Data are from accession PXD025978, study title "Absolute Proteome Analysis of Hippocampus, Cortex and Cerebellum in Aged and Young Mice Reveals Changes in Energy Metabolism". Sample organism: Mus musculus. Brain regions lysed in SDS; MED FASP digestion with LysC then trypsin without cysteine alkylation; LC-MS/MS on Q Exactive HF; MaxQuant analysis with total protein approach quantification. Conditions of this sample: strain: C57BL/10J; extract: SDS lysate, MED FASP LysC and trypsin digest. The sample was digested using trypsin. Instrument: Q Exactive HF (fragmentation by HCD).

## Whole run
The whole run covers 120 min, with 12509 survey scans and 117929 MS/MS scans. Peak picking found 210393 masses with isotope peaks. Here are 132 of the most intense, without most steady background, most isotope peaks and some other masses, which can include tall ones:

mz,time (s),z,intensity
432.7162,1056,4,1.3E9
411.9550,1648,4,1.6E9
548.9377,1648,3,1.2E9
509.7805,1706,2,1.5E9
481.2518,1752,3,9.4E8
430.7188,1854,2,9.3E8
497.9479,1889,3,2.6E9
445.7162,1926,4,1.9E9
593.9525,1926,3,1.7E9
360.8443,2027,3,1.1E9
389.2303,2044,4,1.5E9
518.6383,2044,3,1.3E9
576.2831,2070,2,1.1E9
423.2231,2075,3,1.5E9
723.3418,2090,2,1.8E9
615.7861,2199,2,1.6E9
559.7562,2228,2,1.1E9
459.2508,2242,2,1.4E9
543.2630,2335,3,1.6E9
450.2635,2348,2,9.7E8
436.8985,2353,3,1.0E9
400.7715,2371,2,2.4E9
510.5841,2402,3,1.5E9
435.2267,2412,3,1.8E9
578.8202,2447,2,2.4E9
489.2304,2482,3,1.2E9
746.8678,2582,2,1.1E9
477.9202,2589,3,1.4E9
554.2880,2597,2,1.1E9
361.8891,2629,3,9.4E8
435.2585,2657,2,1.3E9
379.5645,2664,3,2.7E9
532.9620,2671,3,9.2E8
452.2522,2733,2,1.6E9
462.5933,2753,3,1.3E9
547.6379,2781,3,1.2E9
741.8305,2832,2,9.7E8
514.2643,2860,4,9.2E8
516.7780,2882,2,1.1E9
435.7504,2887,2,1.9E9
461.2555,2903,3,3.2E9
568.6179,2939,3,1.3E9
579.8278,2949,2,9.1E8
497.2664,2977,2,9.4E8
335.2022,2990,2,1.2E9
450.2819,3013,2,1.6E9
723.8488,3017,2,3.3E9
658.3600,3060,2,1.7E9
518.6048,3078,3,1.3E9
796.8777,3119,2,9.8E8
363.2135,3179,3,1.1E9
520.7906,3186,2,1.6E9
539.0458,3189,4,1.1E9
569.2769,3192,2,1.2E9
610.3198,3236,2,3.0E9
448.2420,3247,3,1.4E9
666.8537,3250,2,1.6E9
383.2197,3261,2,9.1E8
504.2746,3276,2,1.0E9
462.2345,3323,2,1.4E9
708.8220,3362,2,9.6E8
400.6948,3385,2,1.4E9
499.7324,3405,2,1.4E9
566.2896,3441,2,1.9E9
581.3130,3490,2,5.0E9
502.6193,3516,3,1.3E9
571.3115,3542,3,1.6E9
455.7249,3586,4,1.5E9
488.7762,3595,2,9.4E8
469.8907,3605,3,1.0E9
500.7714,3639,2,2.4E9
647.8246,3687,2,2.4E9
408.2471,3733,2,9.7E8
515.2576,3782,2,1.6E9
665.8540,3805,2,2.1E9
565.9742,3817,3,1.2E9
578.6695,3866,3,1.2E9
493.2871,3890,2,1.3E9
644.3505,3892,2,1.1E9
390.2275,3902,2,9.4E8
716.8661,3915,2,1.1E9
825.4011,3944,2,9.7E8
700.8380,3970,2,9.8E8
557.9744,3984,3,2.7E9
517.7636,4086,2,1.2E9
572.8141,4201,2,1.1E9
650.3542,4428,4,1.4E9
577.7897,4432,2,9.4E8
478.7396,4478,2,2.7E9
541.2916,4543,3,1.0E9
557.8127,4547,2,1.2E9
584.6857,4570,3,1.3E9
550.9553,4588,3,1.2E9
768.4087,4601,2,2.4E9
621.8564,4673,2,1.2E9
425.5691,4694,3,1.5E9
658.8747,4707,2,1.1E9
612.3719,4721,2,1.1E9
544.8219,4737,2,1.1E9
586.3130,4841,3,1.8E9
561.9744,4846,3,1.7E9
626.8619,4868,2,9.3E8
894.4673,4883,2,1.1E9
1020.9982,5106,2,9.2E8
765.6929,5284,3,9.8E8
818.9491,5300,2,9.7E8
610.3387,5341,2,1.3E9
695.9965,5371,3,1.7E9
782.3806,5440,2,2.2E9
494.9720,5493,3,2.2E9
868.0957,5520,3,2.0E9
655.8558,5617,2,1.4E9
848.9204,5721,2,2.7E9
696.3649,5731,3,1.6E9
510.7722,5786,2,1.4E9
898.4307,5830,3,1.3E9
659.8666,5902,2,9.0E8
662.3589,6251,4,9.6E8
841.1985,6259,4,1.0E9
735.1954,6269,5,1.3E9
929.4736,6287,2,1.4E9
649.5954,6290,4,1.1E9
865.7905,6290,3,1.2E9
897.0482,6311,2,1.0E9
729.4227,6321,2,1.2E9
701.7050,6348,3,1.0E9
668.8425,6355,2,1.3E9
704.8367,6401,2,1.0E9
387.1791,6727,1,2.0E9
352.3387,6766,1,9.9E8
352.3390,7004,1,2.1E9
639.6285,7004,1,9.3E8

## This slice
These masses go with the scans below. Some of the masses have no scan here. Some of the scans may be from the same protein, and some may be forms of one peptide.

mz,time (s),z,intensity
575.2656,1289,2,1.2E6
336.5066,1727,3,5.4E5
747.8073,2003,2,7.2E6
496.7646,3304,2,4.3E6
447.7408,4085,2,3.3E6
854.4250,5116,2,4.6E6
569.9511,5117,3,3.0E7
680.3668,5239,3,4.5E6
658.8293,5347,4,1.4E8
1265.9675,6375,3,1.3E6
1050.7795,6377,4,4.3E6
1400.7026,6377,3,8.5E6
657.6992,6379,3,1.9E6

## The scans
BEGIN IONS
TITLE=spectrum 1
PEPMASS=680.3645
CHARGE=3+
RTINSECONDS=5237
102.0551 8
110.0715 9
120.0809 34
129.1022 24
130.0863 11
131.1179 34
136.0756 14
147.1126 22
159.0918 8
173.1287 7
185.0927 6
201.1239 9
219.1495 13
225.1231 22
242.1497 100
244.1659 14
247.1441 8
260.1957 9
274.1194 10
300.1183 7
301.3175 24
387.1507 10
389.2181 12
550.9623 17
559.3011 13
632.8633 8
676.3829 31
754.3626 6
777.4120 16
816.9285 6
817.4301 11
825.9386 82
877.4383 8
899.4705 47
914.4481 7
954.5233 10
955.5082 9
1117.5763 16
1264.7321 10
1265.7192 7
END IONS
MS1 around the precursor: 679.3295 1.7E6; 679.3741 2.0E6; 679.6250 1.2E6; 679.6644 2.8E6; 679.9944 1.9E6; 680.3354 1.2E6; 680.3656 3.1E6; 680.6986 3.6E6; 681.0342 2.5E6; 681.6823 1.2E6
Candidate sequences:
1) LQFPSDSPTLTRTFSTLK, probable
Explained peaks: {"b2": 242.1497, "y15++": 825.9386, "y16++": 899.4705, "imm(F)": 120.0809, "y12++": 676.3829, "y1-H2O": 129.1022, "b2-NH3": 225.1231, "y1": 147.1126, "y15+++": 550.9623, "y14++": 777.4120, "b3": 389.2181, "y15-NH3++": 817.4301, "y1-NH3": 130.0863, "y11": 1264.7321, "internal PSDS": 387.1507, "y2": 260.1957, "y11++": 632.8633, "internal PSD": 300.1183, "y15-H2O++": 816.9285, "internal PS": 185.0927}

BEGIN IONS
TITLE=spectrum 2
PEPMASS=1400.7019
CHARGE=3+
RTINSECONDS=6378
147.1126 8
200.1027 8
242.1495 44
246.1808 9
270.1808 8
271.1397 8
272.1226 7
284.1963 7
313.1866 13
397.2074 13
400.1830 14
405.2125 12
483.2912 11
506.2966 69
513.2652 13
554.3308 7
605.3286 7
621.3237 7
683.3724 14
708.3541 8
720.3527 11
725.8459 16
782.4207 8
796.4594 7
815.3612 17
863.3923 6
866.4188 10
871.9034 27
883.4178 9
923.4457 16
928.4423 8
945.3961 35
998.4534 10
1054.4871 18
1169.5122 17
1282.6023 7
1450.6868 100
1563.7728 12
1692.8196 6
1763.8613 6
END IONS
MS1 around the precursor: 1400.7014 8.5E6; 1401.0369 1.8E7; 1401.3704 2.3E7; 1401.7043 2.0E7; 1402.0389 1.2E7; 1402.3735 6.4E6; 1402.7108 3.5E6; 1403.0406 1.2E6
Candidate sequences:
1) LQYSLDYDFQNNQLLVGIIQAAELPALDMGGTSDPYVK, secure
Explained peaks: {"y14": 1450.6868, "y4": 506.2966, "b2": 242.1495, "y10": 1054.4871, "y11": 1169.5122, "y9": 923.4457, "y14++": 725.8459, "internal QAAE": 400.1830, "internal PALD": 397.2074, "internal IQA": 313.1866, "b3": 405.2125, "y15": 1563.7728, "b6": 720.3527, "b8": 998.4534, "y8": 866.4188, "b7": 883.4178, "y2": 246.1808, "internal LVG": 270.1808, "internal QA": 200.1027, "y6": 708.3541, "y1": 147.1126, "internal QAA": 271.1397, "y5": 621.3237, "internal AAE": 272.1226, "internal GII": 284.1963, "y12": 1282.6023, "b5": 605.3286, "y16": 1692.8196, "y17": 1763.8613}

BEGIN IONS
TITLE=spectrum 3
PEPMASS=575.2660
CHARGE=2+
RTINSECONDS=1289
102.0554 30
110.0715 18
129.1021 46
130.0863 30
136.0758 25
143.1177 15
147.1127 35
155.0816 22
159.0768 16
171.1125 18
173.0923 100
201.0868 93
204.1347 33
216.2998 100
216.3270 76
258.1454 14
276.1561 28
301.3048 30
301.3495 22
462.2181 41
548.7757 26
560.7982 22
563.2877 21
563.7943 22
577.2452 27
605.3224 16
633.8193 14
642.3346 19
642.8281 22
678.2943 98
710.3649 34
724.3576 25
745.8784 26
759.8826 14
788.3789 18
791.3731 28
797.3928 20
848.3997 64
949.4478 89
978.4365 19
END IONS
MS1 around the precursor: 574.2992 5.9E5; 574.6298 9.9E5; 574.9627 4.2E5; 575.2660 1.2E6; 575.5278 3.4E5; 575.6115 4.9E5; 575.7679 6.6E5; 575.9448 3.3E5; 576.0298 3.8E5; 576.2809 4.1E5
Candidate sequences:
1) AETGLTDGEEK, secure
Explained peaks: {"a2": 173.0923, "y6": 678.2943, "b2": 201.0868, "y9": 949.4478, "y8": 848.3997, "y1-H2O": 129.1021, "y4": 462.2181, "y1": 147.1127, "imm(E)": 102.0554, "y1-NH3": 130.0863, "y2": 276.1561, "y7": 791.3731, "y5": 577.2452, "internal GL": 171.1125, "internal TG": 159.0768, "internal GL-CO": 143.1177, "y2-H2O": 258.1454}

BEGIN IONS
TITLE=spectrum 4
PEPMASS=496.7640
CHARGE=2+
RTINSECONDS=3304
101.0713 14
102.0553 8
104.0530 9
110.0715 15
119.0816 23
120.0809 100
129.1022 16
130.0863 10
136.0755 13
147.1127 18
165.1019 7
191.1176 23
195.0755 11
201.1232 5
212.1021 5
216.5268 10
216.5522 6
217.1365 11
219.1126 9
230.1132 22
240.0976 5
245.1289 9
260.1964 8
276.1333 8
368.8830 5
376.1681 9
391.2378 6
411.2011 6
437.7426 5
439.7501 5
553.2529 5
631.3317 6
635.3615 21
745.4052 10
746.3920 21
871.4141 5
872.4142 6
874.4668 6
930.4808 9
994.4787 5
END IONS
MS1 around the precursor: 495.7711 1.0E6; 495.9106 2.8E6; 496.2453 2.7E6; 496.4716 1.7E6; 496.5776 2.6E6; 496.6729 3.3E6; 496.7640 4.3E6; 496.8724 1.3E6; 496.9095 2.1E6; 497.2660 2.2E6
Candidate sequences:
1) TQQPFMLK, secure
Explained peaks: {"imm(F)": 120.0809, "b2": 230.1132, "y6-NH3": 746.3920, "y5": 635.3615, "y1": 147.1127, "y1-H2O": 129.1022, "imm(Q)": 101.0713, "y1-NH3": 130.0863, "internal PFM": 376.1681, "imm(M)": 104.0530, "internal PF": 245.1289, "y2": 260.1964, "y3": 391.2378, "b2-H2O": 212.1021}

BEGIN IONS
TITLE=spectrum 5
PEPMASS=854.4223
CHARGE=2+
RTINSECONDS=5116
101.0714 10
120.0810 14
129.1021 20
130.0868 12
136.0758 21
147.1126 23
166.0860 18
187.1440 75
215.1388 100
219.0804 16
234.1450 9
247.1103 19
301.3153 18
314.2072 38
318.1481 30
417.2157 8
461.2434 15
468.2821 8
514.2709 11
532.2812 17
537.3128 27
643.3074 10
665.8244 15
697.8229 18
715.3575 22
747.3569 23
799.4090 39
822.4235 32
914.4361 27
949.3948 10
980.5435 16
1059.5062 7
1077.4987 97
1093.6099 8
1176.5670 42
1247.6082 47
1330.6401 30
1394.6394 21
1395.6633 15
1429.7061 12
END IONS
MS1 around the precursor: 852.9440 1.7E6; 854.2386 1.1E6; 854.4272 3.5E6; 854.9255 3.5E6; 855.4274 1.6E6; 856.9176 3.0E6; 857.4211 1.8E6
Candidate sequences:
1) TLVM(+15.99)AVYDFDRFSK, secure
Explained peaks: {"b2": 215.1388, "y8": 1077.4987, "a2": 187.1440, "y10": 1247.6082, "y9": 1176.5670, "y6": 799.4090, "b3": 314.2072, "prec-CH4SO++": 822.4235, "y11-CH4SO": 1330.6401, "internal VM(+15.99)A": 318.1481, "y7": 914.4361, "y4": 537.3128, "y12++": 747.3569, "y1": 147.1126, "y12-CH4SO++": 715.3575, "imm(Y)": 136.0758, "y11": 1394.6394, "y1-H2O": 129.1021, "internal VM(+15.99)": 247.1103, "y11++": 697.8229, "b5": 532.2812, "internal M(+15.99)A": 219.0804, "y11-CH4SO++": 665.8244, "b4": 461.2434, "imm(F)": 120.0810, "y12-CH4SO": 1429.7061, "y1-NH3": 130.0868, "b5-H2O": 514.2709, "y2": 234.1450, "b5-CH4SO": 468.2821, "internal VM(+15.99)AV": 417.2157}

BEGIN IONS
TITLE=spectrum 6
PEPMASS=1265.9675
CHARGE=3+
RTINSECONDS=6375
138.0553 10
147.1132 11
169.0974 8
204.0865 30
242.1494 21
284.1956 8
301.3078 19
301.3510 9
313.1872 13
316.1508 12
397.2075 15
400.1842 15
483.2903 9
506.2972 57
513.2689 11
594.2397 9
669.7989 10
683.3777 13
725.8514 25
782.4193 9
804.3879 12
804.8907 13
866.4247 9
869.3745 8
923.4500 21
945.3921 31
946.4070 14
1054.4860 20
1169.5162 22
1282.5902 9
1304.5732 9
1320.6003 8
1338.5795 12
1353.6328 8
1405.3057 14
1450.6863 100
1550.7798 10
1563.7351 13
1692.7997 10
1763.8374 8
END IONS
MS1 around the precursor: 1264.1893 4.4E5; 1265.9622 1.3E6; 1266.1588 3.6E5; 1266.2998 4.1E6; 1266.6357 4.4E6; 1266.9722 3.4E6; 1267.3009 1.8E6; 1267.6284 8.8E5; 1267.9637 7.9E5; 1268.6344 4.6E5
Against scan 2, this peptide measures about 404.20 Da lighter. Recurring here: that scan's y9, y10, y11, y12, y14, y14++, y16 and y17. Moved by the same mass: that scan's b6 to 316.1508 (b3 here), b8 to 594.2397 (b5 here).
Candidate sequences:
1) SLDYDFQNNQLLVGIIQAAELPALDMGGTSDPYVK, probable
Explained peaks: {"y14": 1450.6863, "y4": 506.2972, "y14++": 725.8514, "y11": 1169.5162, "y9": 923.4500, "internal QL": 242.1494, "y10": 1054.4860, "internal QAAE": 400.1842, "internal PALD": 397.2075, "internal IQA": 313.1872, "b11": 1338.5795, "b3": 316.1508, "y1": 147.1132, "y16": 1692.7997, "y8": 866.4247, "b5": 594.2397, "y12": 1282.5902, "y17": 1763.8374, "internal PA": 169.0974, "b7": 869.3745, "internal GII": 284.1956, "y13": 1353.6328, "b11-H2O": 1320.6003}

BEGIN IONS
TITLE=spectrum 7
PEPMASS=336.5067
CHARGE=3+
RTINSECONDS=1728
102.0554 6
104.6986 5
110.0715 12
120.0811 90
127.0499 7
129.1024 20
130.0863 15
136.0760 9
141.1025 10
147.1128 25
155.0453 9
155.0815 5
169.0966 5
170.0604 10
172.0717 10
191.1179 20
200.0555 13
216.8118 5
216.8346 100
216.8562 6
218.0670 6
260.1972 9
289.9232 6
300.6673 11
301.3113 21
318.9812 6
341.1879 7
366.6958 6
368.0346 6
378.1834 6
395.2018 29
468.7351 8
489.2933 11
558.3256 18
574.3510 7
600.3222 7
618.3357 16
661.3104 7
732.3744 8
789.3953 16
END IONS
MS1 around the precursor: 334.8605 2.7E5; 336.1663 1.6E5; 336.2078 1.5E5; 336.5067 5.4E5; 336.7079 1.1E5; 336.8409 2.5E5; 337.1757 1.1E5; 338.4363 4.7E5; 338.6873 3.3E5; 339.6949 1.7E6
Candidate sequences:
1) AFGNEWRK, secure
Explained peaks: {"imm(F)": 120.0811, "y6++": 395.2018, "y1": 147.1128, "a2": 191.1179, "y1-H2O": 129.1024, "y4": 618.3357, "y6": 789.3953, "y1-NH3": 130.0863, "y3": 489.2933, "y4-H2O++": 300.6673, "internal GN": 172.0717, "y5": 732.3744, "y7++": 468.7351, "y4-H2O": 600.3222, "imm(E)": 102.0554, "y5++": 366.6958}

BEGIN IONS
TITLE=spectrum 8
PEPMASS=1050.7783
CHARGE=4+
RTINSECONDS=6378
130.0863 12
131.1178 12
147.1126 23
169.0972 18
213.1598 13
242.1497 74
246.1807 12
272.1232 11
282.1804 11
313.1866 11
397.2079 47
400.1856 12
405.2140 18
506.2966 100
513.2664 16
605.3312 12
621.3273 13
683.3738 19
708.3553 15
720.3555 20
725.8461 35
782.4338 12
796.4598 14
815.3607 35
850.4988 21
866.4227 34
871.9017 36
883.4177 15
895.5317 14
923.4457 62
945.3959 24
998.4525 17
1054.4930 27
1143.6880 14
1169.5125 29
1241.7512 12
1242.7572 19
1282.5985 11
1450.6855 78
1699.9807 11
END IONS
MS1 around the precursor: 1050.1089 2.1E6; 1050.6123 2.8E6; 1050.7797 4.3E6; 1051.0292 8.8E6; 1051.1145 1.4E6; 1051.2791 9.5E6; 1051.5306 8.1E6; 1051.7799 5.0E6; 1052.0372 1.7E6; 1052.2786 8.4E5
The same neutral mass as scan 2, at another charge and at about the same time. The peaks in common include that scan's y6, y8, y9, y10, y11, y12, y14 and y14++.
Candidate sequences:
1) LQYSLDYDFQNNQLLVGIIQAAELPALDMGGTSDPYVK, probable
Explained peaks: {"y4": 506.2966, "y14": 1450.6855, "b2": 242.1497, "y9": 923.4457, "internal PALD": 397.2079, "y14++": 725.8461, "y8": 866.4227, "y11": 1169.5125, "y10": 1054.4930, "y1": 147.1126, "b6": 720.3555, "internal PA": 169.0972, "b3": 405.2140, "b8": 998.4525, "b7": 883.4177, "y6": 708.3553, "y5": 621.3273, "internal LV": 213.1598, "b5": 605.3312, "y2": 246.1807, "y1-NH3": 130.0863, "internal IQA": 313.1866, "internal LPA": 282.1804, "y12": 1282.5985, "internal AAE": 272.1232}

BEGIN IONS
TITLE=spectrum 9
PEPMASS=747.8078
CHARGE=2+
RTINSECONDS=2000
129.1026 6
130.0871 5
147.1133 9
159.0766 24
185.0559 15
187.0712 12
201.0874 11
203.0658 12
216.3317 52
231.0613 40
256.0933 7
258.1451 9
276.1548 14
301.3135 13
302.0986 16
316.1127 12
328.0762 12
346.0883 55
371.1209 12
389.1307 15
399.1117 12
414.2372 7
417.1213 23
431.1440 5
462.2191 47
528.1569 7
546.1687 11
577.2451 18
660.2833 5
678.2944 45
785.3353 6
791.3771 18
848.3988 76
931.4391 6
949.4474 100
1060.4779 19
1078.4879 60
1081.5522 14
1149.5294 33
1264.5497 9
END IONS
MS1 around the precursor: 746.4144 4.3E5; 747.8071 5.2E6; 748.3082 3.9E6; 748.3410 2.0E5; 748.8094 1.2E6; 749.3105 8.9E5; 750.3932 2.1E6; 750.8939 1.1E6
Against scan 3, the neutral mass is about 345.08 Da heavier. Recurring here: that scan's y1, y2, y4, y5, y6, y7, y8 and y9. Shifted by that mass: scan 3's b2 to 546.1687 (b5 here).
Candidate sequences:
1) DDDAETGLTDGEEK, secure
Explained peaks: {"y9": 949.4474, "y8": 848.3988, "y10": 1078.4879, "b3": 346.0883, "y4": 462.2191, "y6": 678.2944, "b2": 231.0613, "y11": 1149.5294, "internal TG": 159.0766, "b4": 417.1213, "y10-H2O": 1060.4779, "y5": 577.2451, "y7": 791.3771, "internal DDA": 302.0986, "a4": 389.1307, "y2": 276.1548, "internal DA": 187.0712, "b3-H2O": 328.0762, "internal DAE": 316.1127, "a2": 203.0658, "b4-H2O": 399.1117, "b5": 546.1687, "internal AE": 201.0874, "y12": 1264.5497, "y1": 147.1133, "y2-H2O": 258.1451, "b5-H2O": 528.1569, "y9-H2O": 931.4391, "y1-H2O": 129.1026, "y1-NH3": 130.0871, "y6-H2O": 660.2833, "internal DDAE": 431.1440}

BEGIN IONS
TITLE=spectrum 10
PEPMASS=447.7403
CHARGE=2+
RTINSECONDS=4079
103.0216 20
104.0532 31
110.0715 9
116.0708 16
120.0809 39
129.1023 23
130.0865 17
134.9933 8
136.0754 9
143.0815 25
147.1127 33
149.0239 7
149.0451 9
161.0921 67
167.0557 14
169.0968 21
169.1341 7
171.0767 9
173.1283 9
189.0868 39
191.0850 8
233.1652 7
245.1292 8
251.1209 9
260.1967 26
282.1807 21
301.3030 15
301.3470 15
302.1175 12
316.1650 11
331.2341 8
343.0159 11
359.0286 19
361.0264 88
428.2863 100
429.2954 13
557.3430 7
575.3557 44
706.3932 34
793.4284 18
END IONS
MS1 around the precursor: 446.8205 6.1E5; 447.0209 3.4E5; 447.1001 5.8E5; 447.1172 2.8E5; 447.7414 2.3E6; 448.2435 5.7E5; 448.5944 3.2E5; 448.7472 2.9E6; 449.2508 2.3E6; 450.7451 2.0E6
Candidate sequences:
1) TSMFPALK, secure
Explained peaks: {"y4": 428.2863, "a2": 161.0921, "y5": 575.3557, "imm(F)": 120.0809, "b2": 189.0868, "y6": 706.3932, "y1": 147.1127, "imm(M)": 104.0532, "y2": 260.1967, "y1-H2O": 129.1023, "internal PAL": 282.1807, "internal PA": 169.0968, "y7": 793.4284, "y1-NH3": 130.0865, "b3-H2O": 302.1175, "internal FPA": 316.1650, "b2-H2O": 171.0767, "y3": 331.2341, "internal FP": 245.1292}

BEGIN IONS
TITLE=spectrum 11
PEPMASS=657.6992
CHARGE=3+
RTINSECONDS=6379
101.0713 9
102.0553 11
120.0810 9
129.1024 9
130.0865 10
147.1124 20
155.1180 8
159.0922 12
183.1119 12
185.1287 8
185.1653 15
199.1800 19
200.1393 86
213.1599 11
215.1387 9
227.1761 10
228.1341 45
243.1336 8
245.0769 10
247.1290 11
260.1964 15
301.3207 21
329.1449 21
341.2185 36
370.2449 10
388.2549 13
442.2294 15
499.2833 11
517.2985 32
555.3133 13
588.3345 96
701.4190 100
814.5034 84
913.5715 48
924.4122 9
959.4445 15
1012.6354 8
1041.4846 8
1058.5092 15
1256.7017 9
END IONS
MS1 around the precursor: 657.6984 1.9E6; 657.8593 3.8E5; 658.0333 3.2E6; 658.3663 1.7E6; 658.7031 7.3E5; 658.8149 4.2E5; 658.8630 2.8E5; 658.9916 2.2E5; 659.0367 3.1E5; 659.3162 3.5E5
Candidate sequences:
1) NLLSTWDEVVLIAEQLK, secure
Explained peaks: {"y6": 701.4190, "y5": 588.3345, "a2": 200.1393, "y7": 814.5034, "y8": 913.5715, "b2": 228.1341, "b3": 341.2185, "y4": 517.2985, "internal AEQ": 329.1449, "y1": 147.1124, "internal LL-CO": 199.1800, "internal IAEQ": 442.2294, "internal VL-CO": 185.1653, "b8": 959.4445, "y2": 260.1964, "b9": 1058.5092, "y3": 388.2549, "imm(W)": 159.0922, "y4-H2O": 499.2833, "internal VL": 213.1599, "imm(E)": 102.0553, "internal DE": 245.0769, "y3-H2O": 370.2449, "y1-NH3": 130.0865, "internal LL": 227.1761, "y11": 1256.7017, "y1-H2O": 129.1024, "imm(Q)": 101.0713, "y9": 1012.6354, "internal IA": 185.1287, "b9-NH3": 1041.4846}

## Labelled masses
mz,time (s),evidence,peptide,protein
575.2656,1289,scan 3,AETGLTDGEEK,Syt1
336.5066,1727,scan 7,AFGNEWRK,Tbce
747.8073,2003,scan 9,DDDAETGLTDGEEK,Syt1
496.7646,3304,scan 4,TQQPFMLK,Tbce
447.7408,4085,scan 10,TSMFPALK,Tbce
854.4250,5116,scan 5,TLVM(+15.99)AVYDFDRFSK,Syt1
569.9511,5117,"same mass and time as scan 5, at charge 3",TLVM(+15.99)AVYDFDRFSK,Syt1
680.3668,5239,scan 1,LQFPSDSPTLTRTFSTLK,Tbce
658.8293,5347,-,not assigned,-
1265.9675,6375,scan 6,SLDYDFQNNQLLVGIIQAAELPALDMGGTSDPYVK,Syt1
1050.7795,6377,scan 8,LQYSLDYDFQNNQLLVGIIQAAELPALDMGGTSDPYVK,Syt1
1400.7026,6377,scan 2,LQYSLDYDFQNNQLLVGIIQAAELPALDMGGTSDPYVK,Syt1
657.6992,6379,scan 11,NLLSTWDEVVLIAEQLK,Tbce

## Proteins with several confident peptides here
- Scans 1, 4, 7, 10 and 11: 5 peptides of Tubulin-specific chaperone E (Tbce, Q8CIV8). These scans cover residues 163-179, 191-208, 304-311, 385-392 and 432-439 of its 524 residues.
- Scans 2, 3, 5, 6, 8 and 9: 5 peptides of Synaptotagmin-1 (Syt1, P46096). These scans cover residues 120-133, 145-182 and 223-236 of its 421 residues.